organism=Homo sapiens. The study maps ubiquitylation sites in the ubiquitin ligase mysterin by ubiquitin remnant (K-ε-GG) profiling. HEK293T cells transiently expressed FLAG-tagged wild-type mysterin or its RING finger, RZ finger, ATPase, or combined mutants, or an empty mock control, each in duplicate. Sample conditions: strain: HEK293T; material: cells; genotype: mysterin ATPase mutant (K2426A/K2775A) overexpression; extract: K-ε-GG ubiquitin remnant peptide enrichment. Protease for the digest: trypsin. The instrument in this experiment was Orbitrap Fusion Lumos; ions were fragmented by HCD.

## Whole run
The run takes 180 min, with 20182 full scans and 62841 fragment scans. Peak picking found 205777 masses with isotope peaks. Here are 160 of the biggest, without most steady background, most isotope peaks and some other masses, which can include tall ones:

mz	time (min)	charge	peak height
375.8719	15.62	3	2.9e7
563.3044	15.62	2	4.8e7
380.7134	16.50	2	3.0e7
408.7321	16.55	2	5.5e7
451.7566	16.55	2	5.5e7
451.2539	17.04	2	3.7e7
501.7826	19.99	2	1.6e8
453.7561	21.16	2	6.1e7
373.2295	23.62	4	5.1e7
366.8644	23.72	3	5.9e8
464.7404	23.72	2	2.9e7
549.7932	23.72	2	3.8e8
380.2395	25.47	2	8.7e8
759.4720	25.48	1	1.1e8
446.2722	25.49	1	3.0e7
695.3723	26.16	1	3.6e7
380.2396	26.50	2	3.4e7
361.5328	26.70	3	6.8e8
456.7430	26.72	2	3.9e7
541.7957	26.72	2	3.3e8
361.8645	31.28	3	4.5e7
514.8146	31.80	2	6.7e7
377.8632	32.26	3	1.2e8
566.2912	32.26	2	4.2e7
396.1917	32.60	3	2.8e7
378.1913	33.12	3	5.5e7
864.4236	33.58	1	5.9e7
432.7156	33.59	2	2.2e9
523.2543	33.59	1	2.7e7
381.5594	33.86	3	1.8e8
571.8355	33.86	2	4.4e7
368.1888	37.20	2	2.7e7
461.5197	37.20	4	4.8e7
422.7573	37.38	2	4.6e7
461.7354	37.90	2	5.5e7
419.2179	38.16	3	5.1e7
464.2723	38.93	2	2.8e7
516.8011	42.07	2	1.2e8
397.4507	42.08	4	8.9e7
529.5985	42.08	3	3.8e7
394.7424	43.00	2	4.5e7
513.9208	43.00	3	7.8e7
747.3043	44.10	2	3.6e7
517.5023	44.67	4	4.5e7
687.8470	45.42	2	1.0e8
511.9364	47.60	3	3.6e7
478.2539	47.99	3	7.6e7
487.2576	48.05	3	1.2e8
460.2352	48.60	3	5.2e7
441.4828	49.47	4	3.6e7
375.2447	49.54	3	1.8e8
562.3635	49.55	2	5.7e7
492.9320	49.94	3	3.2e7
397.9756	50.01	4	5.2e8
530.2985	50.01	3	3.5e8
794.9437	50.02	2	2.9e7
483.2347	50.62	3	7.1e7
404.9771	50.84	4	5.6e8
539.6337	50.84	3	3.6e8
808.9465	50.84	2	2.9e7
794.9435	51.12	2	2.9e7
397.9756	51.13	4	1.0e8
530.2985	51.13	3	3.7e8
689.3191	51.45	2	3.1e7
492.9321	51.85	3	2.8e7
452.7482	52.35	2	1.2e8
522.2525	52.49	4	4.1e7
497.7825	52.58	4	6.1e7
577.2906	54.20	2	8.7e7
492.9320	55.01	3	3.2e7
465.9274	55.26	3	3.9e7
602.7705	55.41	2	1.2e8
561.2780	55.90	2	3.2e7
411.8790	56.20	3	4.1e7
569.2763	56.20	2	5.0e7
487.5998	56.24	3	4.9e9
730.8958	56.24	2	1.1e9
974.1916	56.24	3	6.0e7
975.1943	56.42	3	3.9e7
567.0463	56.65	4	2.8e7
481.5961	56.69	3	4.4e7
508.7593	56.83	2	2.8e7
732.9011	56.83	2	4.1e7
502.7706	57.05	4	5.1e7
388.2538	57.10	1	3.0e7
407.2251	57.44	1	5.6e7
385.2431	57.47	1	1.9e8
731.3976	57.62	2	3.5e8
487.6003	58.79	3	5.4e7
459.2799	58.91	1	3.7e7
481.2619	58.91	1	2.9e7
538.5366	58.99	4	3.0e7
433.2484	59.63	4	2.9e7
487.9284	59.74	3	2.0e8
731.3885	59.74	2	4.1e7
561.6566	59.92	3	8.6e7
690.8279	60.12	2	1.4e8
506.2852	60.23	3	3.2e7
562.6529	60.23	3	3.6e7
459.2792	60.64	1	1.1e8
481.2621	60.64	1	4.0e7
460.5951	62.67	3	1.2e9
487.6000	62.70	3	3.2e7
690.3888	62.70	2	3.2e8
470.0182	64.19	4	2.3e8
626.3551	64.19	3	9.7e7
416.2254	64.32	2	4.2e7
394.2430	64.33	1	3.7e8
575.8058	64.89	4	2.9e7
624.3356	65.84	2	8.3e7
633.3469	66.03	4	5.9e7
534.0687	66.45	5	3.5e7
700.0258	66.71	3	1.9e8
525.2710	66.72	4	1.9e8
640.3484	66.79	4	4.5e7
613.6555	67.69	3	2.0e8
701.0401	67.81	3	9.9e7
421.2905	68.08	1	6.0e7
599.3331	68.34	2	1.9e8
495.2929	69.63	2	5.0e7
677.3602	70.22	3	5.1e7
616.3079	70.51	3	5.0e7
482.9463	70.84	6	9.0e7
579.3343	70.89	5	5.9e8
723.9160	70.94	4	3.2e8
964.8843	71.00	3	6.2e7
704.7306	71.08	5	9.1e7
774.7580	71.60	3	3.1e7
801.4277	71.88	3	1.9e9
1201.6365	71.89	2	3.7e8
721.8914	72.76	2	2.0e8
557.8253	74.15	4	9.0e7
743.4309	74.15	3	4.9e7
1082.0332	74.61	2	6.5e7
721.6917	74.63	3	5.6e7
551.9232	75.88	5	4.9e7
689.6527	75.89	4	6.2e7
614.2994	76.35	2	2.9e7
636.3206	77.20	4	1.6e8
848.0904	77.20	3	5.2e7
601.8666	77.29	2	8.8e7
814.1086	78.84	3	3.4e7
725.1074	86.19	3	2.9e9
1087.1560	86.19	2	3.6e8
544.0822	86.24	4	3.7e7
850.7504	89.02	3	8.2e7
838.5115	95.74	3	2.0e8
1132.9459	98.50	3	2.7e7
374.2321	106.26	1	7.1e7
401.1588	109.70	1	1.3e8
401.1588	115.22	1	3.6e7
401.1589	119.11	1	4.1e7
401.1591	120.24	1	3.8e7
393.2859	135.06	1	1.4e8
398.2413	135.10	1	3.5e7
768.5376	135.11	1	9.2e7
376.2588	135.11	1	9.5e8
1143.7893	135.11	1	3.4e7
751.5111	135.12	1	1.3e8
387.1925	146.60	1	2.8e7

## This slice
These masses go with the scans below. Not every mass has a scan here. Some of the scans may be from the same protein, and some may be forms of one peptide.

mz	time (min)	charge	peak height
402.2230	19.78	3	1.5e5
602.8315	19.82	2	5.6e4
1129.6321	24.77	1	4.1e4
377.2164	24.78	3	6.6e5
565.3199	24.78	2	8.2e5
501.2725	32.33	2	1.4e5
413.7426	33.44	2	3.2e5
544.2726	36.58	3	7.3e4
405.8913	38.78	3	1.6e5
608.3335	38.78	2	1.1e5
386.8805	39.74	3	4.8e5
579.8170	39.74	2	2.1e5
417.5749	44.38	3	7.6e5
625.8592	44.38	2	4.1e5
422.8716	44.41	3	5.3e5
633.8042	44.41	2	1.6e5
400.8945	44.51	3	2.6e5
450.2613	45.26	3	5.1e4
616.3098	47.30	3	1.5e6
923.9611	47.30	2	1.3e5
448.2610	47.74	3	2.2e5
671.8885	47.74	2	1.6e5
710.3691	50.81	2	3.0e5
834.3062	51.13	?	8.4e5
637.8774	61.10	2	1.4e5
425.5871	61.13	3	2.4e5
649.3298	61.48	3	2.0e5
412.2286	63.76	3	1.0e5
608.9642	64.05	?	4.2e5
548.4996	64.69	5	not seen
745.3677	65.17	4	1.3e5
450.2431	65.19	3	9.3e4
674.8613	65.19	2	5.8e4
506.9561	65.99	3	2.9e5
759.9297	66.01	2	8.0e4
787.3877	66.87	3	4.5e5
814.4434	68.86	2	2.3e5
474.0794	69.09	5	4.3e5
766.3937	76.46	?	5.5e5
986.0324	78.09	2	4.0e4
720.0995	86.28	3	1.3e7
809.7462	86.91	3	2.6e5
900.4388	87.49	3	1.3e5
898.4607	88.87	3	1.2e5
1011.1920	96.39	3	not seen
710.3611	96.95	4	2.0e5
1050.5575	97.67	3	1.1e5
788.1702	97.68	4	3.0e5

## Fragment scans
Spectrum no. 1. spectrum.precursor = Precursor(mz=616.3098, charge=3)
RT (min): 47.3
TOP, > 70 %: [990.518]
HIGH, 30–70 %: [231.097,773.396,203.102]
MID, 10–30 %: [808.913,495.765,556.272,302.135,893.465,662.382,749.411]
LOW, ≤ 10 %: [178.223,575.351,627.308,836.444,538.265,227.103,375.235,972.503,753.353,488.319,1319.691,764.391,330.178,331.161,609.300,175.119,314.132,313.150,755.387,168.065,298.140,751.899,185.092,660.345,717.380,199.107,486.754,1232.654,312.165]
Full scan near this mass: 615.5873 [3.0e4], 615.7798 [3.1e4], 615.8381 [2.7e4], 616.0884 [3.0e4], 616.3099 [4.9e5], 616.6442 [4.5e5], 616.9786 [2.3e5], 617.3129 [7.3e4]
Annotation: y(1) at 175.119; y(3) at 375.235; y(4) at 488.319; y(5) at 575.351; y(6) at 662.382; y(7) at 749.411; y(8) at 836.444; y(9) at 893.465; y(10) at 990.518; y(10)^2 at 495.765; y(11) at 1232.654; y(12) at 1319.691; y(12)^2 at 660.345; y(14)^2 at 773.396; y(15)^2 at 808.913; b(2) at 231.097; b(3) at 302.135; y(10)-18 at 972.503; y(10)-18^2 at 486.754; y(14)-18^2 at 764.391; a(2) at 203.102; internal PE-28 at 199.107; internal PE at 227.103; internal EAP at 298.140; internal SK(gg)-18 at 312.165; internal PES at 314.132; internal SK(gg) at 330.178; internal PESK(gg) at 556.272
Candidate: TEAPESK(gg)PGSSSSLSLR (firm)

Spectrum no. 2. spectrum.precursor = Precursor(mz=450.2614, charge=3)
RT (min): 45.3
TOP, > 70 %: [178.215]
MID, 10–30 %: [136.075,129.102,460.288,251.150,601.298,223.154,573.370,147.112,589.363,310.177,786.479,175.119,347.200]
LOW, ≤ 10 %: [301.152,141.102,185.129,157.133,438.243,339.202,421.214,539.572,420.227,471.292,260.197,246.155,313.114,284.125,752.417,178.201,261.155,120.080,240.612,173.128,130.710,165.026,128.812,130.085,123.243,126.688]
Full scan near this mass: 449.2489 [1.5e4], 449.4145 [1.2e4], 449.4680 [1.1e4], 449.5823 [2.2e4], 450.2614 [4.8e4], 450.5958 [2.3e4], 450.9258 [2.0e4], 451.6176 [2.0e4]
Annotation: y(1) at 175.119; y(2) at 246.155; y(3) at 347.200; y(4) at 460.288; y(5) at 573.370; b(2) at 251.150; a(2) at 223.154; internal PEG at 284.125
Candidate: HLPEGK(gg)LLTAR (firm)

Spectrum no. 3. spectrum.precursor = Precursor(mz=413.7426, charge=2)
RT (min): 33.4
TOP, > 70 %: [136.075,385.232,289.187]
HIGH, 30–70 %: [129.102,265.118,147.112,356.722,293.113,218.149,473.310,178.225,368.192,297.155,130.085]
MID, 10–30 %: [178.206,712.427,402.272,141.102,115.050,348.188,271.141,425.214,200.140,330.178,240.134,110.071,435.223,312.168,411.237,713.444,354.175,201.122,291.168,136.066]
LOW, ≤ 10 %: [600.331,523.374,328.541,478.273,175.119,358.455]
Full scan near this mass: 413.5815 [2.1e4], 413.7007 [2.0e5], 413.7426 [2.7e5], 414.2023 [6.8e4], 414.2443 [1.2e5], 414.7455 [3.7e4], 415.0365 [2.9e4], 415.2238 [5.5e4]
Annotation: y(1) at 147.112; y(2) at 218.149; y(3) at 289.187; y(4) at 402.272; y(5) at 473.310; b(2) at 354.175; b(3) at 425.214; y(1)-18 at 129.102; y(1)-17 at 130.085; y(2)-18 at 200.140; y(2)-17 at 201.122
Candidate: (pyro)-QK(gg)AIAAK (firm)

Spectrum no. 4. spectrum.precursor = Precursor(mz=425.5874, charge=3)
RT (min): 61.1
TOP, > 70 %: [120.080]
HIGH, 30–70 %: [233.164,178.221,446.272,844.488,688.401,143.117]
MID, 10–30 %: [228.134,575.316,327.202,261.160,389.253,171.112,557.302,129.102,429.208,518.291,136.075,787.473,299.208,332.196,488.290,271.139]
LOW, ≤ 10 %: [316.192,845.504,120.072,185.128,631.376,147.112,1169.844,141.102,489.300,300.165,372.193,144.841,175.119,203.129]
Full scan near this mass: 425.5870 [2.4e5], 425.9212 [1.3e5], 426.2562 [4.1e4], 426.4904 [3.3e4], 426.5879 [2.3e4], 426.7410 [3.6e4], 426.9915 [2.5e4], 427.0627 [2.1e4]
Annotation: y(1) at 147.112; y(2) at 389.253; y(3) at 446.272; y(4) at 575.316; y(5) at 688.401; y(6) at 787.473; y(7) at 844.488; b(2) at 261.160; b(3) at 332.196; b(5) at 488.290; y(1)-18 at 129.102; y(4)-18 at 557.302; a(2) at 233.164; internal AV-28 at 143.117; internal AV at 171.112; internal LA at 185.128; internal AVG at 228.134; internal GK(gg) at 300.165; internal AVGV at 327.202; internal EGK(gg) at 429.208; immonium F at 120.080
Candidate: FLAVGVLEGK(gg)K (firm)

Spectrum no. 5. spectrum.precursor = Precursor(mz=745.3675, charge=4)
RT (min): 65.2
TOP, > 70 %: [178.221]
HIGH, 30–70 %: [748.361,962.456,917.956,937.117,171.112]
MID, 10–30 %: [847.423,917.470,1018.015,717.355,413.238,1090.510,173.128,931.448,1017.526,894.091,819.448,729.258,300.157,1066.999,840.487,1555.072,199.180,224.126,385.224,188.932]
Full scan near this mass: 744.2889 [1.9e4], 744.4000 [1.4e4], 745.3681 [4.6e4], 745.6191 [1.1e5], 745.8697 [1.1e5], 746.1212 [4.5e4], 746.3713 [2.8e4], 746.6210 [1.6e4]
Annotation: y(3) at 385.224; y(6) at 748.361; y(7) at 847.423; y(8) at 962.456; y(9) at 1090.510; b(2) at 171.112; b(3) at 300.157; b(4) at 413.238; b(8) at 840.487
Candidate: AVEILKDAFK(gg)SNDSQQQDVSEFTHK (fair) or AVEILK(gg)DAFKSNDSQQQDVSEFTHK (speculative)
Too few site-determining ions to place the modification firmly.

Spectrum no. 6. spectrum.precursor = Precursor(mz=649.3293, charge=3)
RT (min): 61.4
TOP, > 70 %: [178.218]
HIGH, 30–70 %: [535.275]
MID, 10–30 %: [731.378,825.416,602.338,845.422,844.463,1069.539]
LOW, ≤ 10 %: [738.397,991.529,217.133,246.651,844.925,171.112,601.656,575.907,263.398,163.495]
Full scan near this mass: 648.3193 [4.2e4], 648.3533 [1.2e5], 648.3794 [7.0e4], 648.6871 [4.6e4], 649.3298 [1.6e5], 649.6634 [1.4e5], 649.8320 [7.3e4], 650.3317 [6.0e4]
Annotation: y(4) at 602.338; y(5) at 731.378; y(6) at 844.463; y(7) at 991.529; y(14)^2 at 844.925; b(2) at 171.112; y(14)^2 isotope at 845.422
Candidate: GLSPAQADSQFLENAK(gg)R (good)

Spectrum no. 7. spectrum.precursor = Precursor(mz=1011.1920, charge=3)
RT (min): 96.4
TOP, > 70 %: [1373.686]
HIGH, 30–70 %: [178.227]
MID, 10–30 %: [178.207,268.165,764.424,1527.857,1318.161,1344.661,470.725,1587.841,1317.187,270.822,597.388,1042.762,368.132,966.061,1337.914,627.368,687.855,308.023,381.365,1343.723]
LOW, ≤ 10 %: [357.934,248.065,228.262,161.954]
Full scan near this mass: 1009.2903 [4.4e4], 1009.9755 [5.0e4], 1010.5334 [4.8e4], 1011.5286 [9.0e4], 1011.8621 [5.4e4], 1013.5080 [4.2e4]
Annotation: y(12) at 1373.686; y(14) at 1587.841; b(6) at 627.368; b(11) at 1343.723; b(3)-18 at 268.165
Candidate: ATILDLSC(cam)NK(gg)LTTLPSDFC(cam)GLTHLVK (tentative)

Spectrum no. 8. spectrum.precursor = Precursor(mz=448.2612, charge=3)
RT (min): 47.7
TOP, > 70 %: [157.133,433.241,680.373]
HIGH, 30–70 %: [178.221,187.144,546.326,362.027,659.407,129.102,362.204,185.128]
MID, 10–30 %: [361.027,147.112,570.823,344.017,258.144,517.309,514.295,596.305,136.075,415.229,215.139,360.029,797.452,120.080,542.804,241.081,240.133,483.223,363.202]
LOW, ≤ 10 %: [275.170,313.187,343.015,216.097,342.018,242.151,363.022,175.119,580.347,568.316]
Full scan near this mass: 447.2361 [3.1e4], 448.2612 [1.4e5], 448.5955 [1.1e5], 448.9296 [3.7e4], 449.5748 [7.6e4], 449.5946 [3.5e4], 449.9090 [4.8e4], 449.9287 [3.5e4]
Annotation: y(1) at 147.112; y(2) at 275.170; y(3) at 362.204; y(4) at 433.241; y(5) at 546.326; y(6) at 659.407; b(2) at 185.128; b(3) at 313.187; b(6) at 797.452; y(1)-18 at 129.102; y(2)-17 at 258.144; y(4)-18 at 415.229; y(9)-18^2 at 570.823; a(2) at 157.133; internal SQ at 216.097; internal LQ at 242.151
Candidate: ALQEK(gg)LLASQK (firm)

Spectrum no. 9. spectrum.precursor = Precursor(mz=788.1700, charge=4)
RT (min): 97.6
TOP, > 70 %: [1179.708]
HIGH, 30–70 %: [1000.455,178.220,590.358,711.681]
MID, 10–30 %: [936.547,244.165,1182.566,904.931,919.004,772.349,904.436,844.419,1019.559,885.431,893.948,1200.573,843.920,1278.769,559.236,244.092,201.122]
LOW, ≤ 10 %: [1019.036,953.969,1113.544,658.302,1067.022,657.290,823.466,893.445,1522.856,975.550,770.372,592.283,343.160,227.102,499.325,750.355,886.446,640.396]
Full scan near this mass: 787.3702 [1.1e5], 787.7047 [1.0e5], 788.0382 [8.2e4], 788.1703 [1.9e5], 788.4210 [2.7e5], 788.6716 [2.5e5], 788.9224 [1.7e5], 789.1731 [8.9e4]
Annotation: y(2) at 244.165; y(5) at 499.325; y(10) at 1179.708; y(10)^2 at 590.358; y(11) at 1278.769; y(16)^2 at 919.004; y(17)^2 at 975.550; b(7) at 772.349; b(8) at 885.431; b(9) at 1000.455; b(10) at 1113.544; b(11) at 1200.573; b(2)-17 at 227.102; b(11)-18 at 1182.566; b(11)-17^2 at 592.283; internal LS at 201.122; internal NE at 244.092; internal DLN at 343.160
Candidate: DKLDGNELDLSLSDLNEVPVK(gg)ELAALPK (good)

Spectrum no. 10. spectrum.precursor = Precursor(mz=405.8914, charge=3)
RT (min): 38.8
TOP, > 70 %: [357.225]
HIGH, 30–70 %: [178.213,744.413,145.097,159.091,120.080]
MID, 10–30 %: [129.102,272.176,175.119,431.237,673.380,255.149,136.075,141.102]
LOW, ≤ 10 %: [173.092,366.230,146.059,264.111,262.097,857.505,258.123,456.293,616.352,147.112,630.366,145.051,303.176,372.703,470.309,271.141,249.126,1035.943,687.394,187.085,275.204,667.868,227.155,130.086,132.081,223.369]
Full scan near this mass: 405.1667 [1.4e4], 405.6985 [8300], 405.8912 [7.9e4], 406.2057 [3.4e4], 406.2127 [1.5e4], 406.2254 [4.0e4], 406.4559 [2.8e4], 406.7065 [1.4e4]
Annotation: y(1) at 175.119; y(2) at 303.176; y(3) at 431.237; y(4) at 673.380; y(5) at 744.413; y(5)^2 at 372.703; y(6) at 857.505; b(2) at 173.092; a(2) at 145.097; immonium W at 159.091
Candidate: TAWIAK(gg)QQR (firm)

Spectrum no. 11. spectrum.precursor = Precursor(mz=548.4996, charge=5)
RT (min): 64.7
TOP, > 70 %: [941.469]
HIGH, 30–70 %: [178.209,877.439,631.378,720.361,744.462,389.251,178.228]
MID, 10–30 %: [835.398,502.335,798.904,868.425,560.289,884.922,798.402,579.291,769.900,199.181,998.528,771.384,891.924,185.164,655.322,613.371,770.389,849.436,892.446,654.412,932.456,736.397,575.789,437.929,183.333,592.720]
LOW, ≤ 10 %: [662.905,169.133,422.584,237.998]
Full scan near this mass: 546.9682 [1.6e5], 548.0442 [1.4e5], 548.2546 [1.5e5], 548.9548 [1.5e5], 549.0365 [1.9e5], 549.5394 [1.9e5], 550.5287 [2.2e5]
Annotation: y(2) at 389.251; y(3) at 502.335; y(4) at 631.378; y(5) at 744.462; b(12)^2 at 720.361; b(13)^2 at 769.900; b(14)^2 at 798.402; b(16)^2 at 877.439; b(18)^2 at 941.469; y(4)-18 at 613.371; b(18)-18^2 at 932.456; a(2) at 185.164; b(14)^2 isotope at 798.904
Candidate: IVSRPEELREDDVGTGAGLLEIK(gg)K (good)

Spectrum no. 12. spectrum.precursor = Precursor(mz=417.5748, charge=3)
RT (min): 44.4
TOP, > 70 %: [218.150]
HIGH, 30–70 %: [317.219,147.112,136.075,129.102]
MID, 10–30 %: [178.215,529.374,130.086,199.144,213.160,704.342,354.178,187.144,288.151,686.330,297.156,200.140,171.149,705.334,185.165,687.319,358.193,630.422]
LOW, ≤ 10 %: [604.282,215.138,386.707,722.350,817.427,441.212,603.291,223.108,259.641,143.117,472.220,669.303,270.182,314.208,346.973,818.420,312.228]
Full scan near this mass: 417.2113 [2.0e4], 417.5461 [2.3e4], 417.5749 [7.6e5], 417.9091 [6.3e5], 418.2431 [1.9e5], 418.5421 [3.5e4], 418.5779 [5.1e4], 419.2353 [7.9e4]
Annotation: y(1) at 147.112; y(2) at 218.150; y(3) at 317.219; y(5) at 529.374; y(6) at 630.422; b(5) at 722.350; y(1)-18 at 129.102; y(1)-17 at 130.086; y(2)-18 at 200.140; b(2)-17 at 354.178; b(3)-17 at 441.212; b(4)-18 at 603.291; b(4)-17 at 604.282; b(5)-18 at 704.342; b(6)-18 at 817.427; internal VV-28 at 171.149; internal LV-28 at 185.165; internal TL-28 at 187.144; internal VV at 199.144; internal LV at 213.160; internal TL at 215.138; internal VVA at 270.182; internal LVV at 312.228; internal TLV at 314.208; immonium Y at 136.075
Candidate: QK(gg)SYTLVVAK (firm)

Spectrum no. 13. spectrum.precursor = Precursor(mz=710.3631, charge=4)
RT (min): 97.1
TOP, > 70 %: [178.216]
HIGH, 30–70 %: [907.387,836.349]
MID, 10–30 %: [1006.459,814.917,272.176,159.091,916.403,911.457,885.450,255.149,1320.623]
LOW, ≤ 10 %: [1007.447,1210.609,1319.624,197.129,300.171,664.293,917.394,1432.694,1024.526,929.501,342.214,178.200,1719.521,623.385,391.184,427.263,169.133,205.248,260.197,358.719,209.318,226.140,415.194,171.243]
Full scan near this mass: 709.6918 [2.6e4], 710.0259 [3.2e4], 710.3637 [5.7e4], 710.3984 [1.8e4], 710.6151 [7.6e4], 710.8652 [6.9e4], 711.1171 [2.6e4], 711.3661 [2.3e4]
Annotation: y(3) at 391.184; y(5) at 664.293; y(7) at 836.349; y(8) at 907.387; y(9) at 1006.459; y(11) at 1319.624; y(12) at 1432.694; y(14)^2 at 814.917; b(2) at 300.171; b(3) at 415.194; b(7) at 885.450; b(10) at 1210.609; a(2) at 272.176; internal PV-28 at 169.133; internal PV at 197.129; internal K(gg)V at 342.214; internal LAK(gg) at 427.263; internal PVLAK(gg) at 623.385; immonium W at 159.091; y(11) isotope at 1320.623
Candidate: WLDLKDNPLDPVLAK(gg)VAGDC(cam)LDEK (good)

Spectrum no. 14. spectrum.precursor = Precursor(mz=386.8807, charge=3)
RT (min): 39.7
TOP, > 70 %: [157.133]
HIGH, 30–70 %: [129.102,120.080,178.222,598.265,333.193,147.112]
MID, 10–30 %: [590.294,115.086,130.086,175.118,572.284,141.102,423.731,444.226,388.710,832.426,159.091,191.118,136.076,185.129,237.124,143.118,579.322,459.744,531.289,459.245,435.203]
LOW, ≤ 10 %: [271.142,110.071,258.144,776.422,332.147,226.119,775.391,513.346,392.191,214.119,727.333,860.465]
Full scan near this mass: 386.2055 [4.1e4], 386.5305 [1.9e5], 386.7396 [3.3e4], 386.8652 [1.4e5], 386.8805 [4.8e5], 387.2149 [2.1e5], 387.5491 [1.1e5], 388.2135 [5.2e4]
Annotation: y(1) at 147.112; y(2) at 333.193; y(4) at 590.294; y(5) at 832.426; b(2) at 185.129; y(1)-18 at 129.102; y(1)-17 at 130.086; y(3)-17 at 444.226; y(4)-18 at 572.284; a(2) at 157.133; immonium W at 159.091
Candidate: AIAAK(gg)EQWK (firm)

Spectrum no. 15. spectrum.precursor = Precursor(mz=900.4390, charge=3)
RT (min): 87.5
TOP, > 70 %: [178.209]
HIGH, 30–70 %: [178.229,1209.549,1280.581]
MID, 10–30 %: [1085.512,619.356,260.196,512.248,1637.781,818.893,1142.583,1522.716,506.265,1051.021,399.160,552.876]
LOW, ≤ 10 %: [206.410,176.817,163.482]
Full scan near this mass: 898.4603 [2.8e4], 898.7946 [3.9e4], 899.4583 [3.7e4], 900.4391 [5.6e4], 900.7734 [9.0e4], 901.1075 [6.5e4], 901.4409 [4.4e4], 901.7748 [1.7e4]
Annotation: y(2) at 260.196; y(4) at 506.265; y(5) at 619.356; y(10) at 1209.549; y(11) at 1280.581; y(12) at 1522.716; y(13)^2 at 818.893; y(18)^2 at 1085.512; b(5)-18 at 399.160; b(6)-18 at 512.248
Candidate: SGNTGIATTFINK(gg)AC(cam)DESVLMDLK (good)

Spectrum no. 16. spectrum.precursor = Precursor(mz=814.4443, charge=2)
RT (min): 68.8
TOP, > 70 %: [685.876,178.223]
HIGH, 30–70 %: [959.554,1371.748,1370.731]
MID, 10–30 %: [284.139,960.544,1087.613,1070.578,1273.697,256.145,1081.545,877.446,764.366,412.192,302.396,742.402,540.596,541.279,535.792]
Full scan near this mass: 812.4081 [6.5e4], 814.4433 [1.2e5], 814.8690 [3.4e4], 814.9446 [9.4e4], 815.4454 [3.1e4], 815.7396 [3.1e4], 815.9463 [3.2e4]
Annotation: y(8) at 959.554; y(9) at 1087.613; y(10) at 1273.697; y(11)^2 at 685.876; b(5) at 541.279; y(9)-17 at 1070.578; y(9)-17^2 at 535.792; internal PW-28 at 256.145; internal PW at 284.139
Candidate: GSLPWQGLK(gg)ADTLK (tentative) or GSLPWQGLKADTLK(gg) (tentative)
Too few site-determining ions to place the modification firmly.

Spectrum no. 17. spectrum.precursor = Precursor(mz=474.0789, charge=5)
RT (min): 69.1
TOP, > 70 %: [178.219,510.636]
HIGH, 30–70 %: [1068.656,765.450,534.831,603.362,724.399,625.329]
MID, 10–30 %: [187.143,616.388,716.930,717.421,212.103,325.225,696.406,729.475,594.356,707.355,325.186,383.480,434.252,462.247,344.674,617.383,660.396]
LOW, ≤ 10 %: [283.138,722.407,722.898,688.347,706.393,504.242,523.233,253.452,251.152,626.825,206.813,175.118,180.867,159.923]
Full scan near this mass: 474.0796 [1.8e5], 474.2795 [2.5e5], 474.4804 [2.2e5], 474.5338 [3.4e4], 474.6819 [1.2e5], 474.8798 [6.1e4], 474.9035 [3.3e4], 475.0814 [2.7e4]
Annotation: none made
Candidate: unidentified

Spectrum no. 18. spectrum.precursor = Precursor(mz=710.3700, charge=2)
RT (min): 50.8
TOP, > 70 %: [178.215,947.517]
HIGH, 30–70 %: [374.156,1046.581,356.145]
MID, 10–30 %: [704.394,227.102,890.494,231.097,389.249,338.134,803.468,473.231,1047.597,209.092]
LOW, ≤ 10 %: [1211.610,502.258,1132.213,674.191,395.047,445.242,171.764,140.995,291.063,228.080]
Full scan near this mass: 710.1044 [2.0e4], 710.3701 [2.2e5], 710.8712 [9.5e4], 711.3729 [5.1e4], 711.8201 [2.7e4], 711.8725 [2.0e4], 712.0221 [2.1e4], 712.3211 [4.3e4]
Annotation: y(2) at 389.249; y(5) at 704.394; y(6) at 803.468; y(7) at 890.494; y(8) at 947.517; y(9) at 1046.581; b(3) at 374.156; b(4) at 473.231; b(2)-18 at 227.102; b(3)-18 at 356.145; internal TE at 231.097
Candidate: (ac)-TTEVGSVSEVK(gg)K (good) or (ac)-TTEVGSVSEVKK(gg) (speculative)
Too few site-determining ions to place the modification firmly.

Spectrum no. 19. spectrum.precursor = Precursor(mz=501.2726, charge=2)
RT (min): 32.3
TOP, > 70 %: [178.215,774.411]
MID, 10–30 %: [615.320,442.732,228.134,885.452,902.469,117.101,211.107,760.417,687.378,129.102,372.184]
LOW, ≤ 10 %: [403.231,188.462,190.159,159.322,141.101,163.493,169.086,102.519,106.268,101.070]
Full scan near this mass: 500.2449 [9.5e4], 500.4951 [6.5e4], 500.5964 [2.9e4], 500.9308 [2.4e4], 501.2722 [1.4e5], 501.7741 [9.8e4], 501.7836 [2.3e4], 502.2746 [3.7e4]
Annotation: y(4) at 403.231; y(7) at 687.378; y(8) at 774.411; y(9) at 902.469; b(2) at 228.134; b(4) at 372.184; y(1)-18 at 129.102; y(9)-18^2 at 442.732; b(2)-17 at 211.107; immonium Q at 101.070
Candidate: VQSGNINAAK (firm)

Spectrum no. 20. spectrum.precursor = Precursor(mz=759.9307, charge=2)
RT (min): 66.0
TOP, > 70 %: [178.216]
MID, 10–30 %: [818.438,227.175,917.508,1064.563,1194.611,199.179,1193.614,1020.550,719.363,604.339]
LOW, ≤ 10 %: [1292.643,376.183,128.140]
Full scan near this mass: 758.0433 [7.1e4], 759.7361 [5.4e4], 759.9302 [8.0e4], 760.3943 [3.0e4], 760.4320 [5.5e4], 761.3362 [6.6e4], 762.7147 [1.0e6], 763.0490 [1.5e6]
Annotation: y(4) at 604.339; y(5) at 719.363; y(6) at 818.438; y(7) at 917.508; y(8) at 1064.563; y(9) at 1193.614; b(2) at 227.175; a(2) at 199.179; internal VEF at 376.183; y(9) isotope at 1194.611
Candidate: ILVEFVVDSQK(gg)K (good)

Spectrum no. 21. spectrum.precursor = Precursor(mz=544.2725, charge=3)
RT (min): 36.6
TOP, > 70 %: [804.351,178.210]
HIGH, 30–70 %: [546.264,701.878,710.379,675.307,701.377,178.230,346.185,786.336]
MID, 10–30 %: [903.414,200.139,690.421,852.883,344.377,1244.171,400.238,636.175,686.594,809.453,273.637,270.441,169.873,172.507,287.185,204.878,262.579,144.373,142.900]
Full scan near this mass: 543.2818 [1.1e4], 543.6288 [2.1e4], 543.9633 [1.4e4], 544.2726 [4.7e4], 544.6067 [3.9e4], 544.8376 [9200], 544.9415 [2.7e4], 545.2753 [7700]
Annotation: y(3) at 346.185; y(5) at 546.264; y(5)^2 at 273.637; y(6) at 675.307; y(7) at 804.351; y(8) at 903.414; y(7)-18 at 786.336; b(5)-18 at 710.379; b(6)-18 at 809.453
Candidate: EK(gg)KEVVEEAENGR (tentative) or EKK(gg)EVVEEAENGR (tentative)
Too few site-determining ions to place the modification firmly.

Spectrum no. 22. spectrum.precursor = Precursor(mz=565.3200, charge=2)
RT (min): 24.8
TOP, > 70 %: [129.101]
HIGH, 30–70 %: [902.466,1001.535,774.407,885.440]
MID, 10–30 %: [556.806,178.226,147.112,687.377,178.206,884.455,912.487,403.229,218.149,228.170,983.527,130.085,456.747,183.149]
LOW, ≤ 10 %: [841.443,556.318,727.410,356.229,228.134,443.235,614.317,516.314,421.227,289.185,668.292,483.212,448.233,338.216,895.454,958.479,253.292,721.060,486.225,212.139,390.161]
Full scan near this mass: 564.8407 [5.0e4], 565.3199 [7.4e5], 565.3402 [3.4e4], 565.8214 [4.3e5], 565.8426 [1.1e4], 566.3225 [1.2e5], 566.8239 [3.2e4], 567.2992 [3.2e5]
Relative to scan 19, this peptide measures about 128.09 Da heavier. The peaks in common include scan 19's y(4), y(7), y(8) and y(9). Shifted by that mass: that scan's b(2) to 356.229 (b(3) here).
Annotation: y(1) at 147.112; y(2) at 218.149; y(3) at 289.185; y(4) at 403.229; y(5) at 516.314; y(7) at 687.377; y(8) at 774.407; y(9) at 902.466; y(10) at 1001.535; b(2) at 228.170; b(3) at 356.229; b(6) at 614.317; b(7) at 727.410; b(8) at 841.443; b(8)^2 at 421.227; b(9) at 912.487; b(9)^2 at 456.747; b(10) at 983.527; y(1)-18 at 129.101; y(1)-17 at 130.085; y(9)-18 at 884.455; y(9)-17 at 885.440; b(3)-18 at 338.216; b(9)-17 at 895.454; b(9)-17^2 at 448.233; precursor-18^2 at 556.318; precursor-17^2 at 556.806; internal VQ at 228.134
Candidate: KVQSGNINAAK (firm)

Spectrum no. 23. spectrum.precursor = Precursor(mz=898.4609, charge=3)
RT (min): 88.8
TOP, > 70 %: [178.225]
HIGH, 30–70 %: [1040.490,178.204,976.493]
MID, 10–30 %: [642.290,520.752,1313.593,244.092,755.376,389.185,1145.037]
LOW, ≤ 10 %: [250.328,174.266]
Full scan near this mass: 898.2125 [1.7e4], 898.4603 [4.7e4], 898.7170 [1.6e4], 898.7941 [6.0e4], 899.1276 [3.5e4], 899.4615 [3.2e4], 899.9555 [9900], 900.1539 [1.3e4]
Annotation: y(6) at 642.290; y(7) at 755.376; y(10) at 1040.490; y(10)^2 at 520.752; y(13) at 1313.593; b(3) at 244.092; y(10)-64 at 976.493
Candidate: EGGLLTLAGAK(gg)AALDGTPGMIGYGM(ox)AK (tentative)

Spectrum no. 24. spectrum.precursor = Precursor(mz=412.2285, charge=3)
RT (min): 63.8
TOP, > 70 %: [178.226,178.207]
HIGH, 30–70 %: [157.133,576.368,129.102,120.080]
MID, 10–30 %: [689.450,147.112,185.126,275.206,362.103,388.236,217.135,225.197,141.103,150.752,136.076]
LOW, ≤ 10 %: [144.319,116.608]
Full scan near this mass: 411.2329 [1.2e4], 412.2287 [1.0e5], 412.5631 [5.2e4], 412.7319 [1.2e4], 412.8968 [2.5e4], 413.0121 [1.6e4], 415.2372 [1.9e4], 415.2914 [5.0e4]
Annotation: y(1) at 147.112; y(2) at 275.206; y(5) at 576.368; y(6) at 689.450; b(2) at 185.126; y(1)-18 at 129.102; a(2) at 157.133
Candidate: ALDDMISTLKK (good)

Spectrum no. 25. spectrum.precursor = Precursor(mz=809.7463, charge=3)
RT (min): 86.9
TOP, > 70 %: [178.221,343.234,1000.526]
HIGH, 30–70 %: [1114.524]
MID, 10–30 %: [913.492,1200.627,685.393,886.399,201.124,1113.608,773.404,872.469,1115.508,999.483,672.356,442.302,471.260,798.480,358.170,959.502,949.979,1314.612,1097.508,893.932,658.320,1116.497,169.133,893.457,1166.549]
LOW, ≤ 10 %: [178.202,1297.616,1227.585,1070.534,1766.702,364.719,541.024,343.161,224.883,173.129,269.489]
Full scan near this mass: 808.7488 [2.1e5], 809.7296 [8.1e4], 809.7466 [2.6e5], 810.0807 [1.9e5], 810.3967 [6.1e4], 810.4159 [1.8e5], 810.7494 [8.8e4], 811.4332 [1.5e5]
Annotation: y(3) at 343.234; y(4) at 442.302; y(6) at 685.393; y(7) at 798.480; y(8) at 913.492; y(9) at 1000.526; y(10) at 1113.608; y(11) at 1200.627; b(2) at 358.170; b(3) at 471.260; b(7) at 886.399; b(8) at 999.483; b(10) at 1227.585; b(11) at 1314.612; b(11)-17 at 1297.616; internal LS-28 at 173.129; internal LS at 201.124; internal DLN at 343.161
Candidate: DK(gg)LDGNELDLSLSDLNEVPVK (firm)

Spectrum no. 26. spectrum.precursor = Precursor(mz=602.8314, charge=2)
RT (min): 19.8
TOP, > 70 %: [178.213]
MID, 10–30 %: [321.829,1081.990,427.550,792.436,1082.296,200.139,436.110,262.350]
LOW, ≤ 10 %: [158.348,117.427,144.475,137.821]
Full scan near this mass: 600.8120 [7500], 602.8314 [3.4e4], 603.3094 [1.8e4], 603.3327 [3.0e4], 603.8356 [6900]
Annotation: b(6) at 792.436
Candidate: VAELHK(gg)THR (tentative)

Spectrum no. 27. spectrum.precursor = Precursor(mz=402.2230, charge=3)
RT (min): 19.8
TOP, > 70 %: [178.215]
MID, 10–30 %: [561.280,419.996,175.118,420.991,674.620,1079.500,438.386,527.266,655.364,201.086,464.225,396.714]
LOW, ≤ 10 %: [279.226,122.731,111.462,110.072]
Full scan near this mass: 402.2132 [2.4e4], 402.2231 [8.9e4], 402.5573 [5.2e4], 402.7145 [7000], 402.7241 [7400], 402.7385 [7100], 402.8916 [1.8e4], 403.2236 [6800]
Annotation: y(1) at 175.118; y(4) at 655.364; b(6)^2 at 396.714; immonium H at 110.072
Candidate: VAELHK(gg)THR (good)

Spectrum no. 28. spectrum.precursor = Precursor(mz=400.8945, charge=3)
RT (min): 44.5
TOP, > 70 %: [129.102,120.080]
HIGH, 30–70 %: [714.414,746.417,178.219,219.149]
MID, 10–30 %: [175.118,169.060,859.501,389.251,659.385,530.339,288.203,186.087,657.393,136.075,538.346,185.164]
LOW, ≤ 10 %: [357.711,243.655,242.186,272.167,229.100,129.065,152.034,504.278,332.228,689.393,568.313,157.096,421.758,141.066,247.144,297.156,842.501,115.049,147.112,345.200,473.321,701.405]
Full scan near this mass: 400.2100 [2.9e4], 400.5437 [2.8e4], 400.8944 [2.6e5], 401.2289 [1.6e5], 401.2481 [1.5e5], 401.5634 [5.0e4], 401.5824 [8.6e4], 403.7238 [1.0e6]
Annotation: y(1) at 175.118; y(2) at 288.203; y(3) at 530.339; y(4) at 659.385; y(5) at 746.417; y(6) at 859.501; b(2) at 186.087; b(2)-17 at 169.060
Candidate: GQGVLSEK(gg)LR (firm)

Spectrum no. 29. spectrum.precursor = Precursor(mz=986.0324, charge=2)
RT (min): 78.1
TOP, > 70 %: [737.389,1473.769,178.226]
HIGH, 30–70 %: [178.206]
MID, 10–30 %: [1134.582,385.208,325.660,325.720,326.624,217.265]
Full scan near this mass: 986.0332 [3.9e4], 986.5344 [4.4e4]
Annotation: y(10) at 1134.582; y(12) at 1473.769; y(12)^2 at 737.389; b(4) at 385.208
Candidate: ELAALPK(gg)ATILDLSC(cam)NK (tentative)

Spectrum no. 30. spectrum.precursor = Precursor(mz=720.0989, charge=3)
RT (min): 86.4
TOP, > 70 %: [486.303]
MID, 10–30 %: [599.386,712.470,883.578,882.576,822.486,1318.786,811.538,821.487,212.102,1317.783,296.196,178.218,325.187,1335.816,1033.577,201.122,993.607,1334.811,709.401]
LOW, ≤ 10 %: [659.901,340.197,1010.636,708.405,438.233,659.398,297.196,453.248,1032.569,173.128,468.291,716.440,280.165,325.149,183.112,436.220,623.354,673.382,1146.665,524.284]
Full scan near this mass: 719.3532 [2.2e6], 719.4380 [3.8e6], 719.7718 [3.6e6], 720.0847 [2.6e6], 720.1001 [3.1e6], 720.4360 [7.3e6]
Annotation: y(10) at 1318.786; y(10)^2 at 659.901; y(11)^2 at 716.440; b(6)-18 at 709.401; b(7)-18 at 822.486
Candidate: LTLQDRITKSLLHLHKK(gg) (speculative) or LTLQDRITKSLLHLHK(gg)K (speculative) or LTLQDRITK(gg)SLLHLHKK (speculative)
Too few site-determining ions to place the modification firmly.

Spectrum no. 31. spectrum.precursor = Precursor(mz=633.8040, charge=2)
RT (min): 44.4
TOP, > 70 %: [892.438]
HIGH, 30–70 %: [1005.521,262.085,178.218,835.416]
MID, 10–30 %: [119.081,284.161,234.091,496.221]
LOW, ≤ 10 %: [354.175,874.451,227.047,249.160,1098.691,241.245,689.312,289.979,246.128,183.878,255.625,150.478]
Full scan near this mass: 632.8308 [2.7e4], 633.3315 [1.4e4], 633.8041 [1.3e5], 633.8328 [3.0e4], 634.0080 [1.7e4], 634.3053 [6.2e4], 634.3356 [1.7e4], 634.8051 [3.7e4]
Annotation: y(4) at 496.221; y(6) at 835.416; y(7) at 892.438; y(8) at 1005.521; b(2) at 262.085; a(2) at 234.091; internal PK(gg)SMM at 689.312
Candidate: TC(cam)LGPK(gg)SMMK (good) or TC(cam)LGPKSMMK(gg) (speculative)
Too few site-determining ions to place the modification firmly.

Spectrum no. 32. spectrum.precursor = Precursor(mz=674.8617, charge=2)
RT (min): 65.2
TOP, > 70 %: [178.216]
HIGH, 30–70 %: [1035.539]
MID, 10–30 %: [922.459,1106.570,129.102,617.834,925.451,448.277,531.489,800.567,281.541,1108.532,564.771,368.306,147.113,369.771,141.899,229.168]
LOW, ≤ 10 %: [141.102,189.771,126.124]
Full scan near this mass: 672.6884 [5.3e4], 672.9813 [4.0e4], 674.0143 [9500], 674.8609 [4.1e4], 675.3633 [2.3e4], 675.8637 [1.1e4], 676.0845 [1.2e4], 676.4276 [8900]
Annotation: y(1) at 147.113; y(4) at 448.277; y(8) at 922.459; y(9) at 1035.539; y(10) at 1106.570; y(1)-18 at 129.102
Candidate: K(gg)ALDDMISTLK (firm)

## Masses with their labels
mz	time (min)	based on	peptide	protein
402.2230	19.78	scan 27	VAELHK(gg)THR	EPB41L2
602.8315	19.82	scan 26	VAELHK(gg)THR (uncertain)	EPB41L2, if the peptide is right
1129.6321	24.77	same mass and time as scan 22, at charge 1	KVQSGNINAAK	CCT3
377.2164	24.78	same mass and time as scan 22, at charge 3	KVQSGNINAAK	CCT3
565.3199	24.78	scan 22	KVQSGNINAAK	CCT3
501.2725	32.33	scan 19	VQSGNINAAK	CCT3
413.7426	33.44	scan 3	(pyro)-QK(gg)AIAAK	ZWINT
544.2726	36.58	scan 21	EK(gg)KEVVEEAENGR (site uncertain)	PTMA
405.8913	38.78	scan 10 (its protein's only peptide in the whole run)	TAWIAK(gg)QQR	GAPVD1 (rests on one peptide)
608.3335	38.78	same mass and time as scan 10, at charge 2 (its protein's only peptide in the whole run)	TAWIAK(gg)QQR	GAPVD1 (rests on one peptide)
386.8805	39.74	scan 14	AIAAK(gg)EQWK	ZWINT
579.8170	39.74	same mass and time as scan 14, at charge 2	AIAAK(gg)EQWK	ZWINT
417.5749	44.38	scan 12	QK(gg)SYTLVVAK	EPB41L2
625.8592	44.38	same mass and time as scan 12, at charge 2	QK(gg)SYTLVVAK	EPB41L2
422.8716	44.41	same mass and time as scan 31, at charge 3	TC(cam)LGPK(gg)SMMK (site uncertain)	CCT3
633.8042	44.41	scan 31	TC(cam)LGPK(gg)SMMK (site uncertain)	CCT3
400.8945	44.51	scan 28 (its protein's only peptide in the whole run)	GQGVLSEK(gg)LR	REEP2 (rests on one peptide)
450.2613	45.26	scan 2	HLPEGK(gg)LLTAR	PDCD11
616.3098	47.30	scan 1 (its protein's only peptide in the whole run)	TEAPESK(gg)PGSSSSLSLR	CLN3 (rests on one peptide)
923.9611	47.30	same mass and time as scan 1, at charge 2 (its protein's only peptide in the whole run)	TEAPESK(gg)PGSSSSLSLR	CLN3 (rests on one peptide)
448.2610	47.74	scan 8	ALQEK(gg)LLASQK	USP25
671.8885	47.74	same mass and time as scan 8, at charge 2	ALQEK(gg)LLASQK	USP25
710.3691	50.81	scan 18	(ac)-TTEVGSVSEVK(gg)K (site uncertain)	EPB41L2
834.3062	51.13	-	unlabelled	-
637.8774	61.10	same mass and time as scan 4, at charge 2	FLAVGVLEGK(gg)K	USP25
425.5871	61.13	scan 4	FLAVGVLEGK(gg)K	USP25
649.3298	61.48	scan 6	GLSPAQADSQFLENAK(gg)R	EPB41L2
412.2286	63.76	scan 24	ALDDMISTLKK	CCT3
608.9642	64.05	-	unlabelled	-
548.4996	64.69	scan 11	IVSRPEELREDDVGTGAGLLEIK(gg)K	CCT3
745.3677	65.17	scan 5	AVEILKDAFK(gg)SNDSQQQDVSEFTHK (site uncertain)	USP25
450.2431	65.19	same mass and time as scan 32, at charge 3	K(gg)ALDDMISTLK	CCT3
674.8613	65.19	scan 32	K(gg)ALDDMISTLK	CCT3
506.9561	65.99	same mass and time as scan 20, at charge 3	ILVEFVVDSQK(gg)K	ZWINT
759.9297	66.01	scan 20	ILVEFVVDSQK(gg)K	ZWINT
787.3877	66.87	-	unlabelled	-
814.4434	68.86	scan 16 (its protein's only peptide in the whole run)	GSLPWQGLK(gg)ADTLK (site uncertain)	CSNK1G2 (or a close relative) (rests on one peptide)
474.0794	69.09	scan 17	unlabelled	-
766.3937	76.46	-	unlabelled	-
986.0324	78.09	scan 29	ELAALPK(gg)ATILDLSC(cam)NK (uncertain)	LRRC59, if the peptide is right
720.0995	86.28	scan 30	LTLQDRITKSLLHLHKK(gg) (only a guess)	MYO9A, if the peptide is right
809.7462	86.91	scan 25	DK(gg)LDGNELDLSLSDLNEVPVK	LRRC59
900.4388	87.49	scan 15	SGNTGIATTFINK(gg)AC(cam)DESVLMDLK	DDX41
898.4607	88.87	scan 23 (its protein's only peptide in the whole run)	EGGLLTLAGAK(gg)AALDGTPGMIGYGM(ox)AK (uncertain)	QDPR, if the peptide is right (rests on one peptide)
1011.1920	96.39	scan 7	ATILDLSC(cam)NK(gg)LTTLPSDFC(cam)GLTHLVK (uncertain)	LRRC59, if the peptide is right
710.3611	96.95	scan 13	WLDLKDNPLDPVLAK(gg)VAGDC(cam)LDEK	LRRC59
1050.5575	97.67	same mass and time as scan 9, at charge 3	DKLDGNELDLSLSDLNEVPVK(gg)ELAALPK	LRRC59
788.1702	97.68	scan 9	DKLDGNELDLSLSDLNEVPVK(gg)ELAALPK	LRRC59

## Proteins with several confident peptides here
- Scans 3, 14 and 20: 3 peptides of Outer kinetochore KNL1 complex subunit ZWINT (ZWINT, O95229). These scans cover residues 38-49 and 87-97 of its 277 residues.
- Scans 4, 5 and 8: 3 peptides of Ubiquitin carboxyl-terminal hydrolase 25 (USP25, Q9UHP3). These scans cover residues 245-269, 303-313 and 711-721 of its 1055 residues.
- Scans 6, 12, 18 and 27: 4 peptides of Band 4.1-like protein 2 (EPB41L2, O43491). These scans cover residues 2-13, 85-94 and 375-400 of its 1005 residues. Scan 26 may belong here too.
- Scans 9, 13 and 25: 3 peptides of Leucine-rich repeat-containing protein 59 (LRRC59, Q96AG4). These scans cover residues 13-40 and 112-135 of its 307 residues. Scans 7 and 29 may belong here too.
- Scans 11, 19, 22, 24, 31 and 32: 6 peptides of T-complex protein 1 subunit gamma (CCT3, P49368). These scans cover residues 21-31, 39-48, 128-139 and 331-354 of its 545 residues.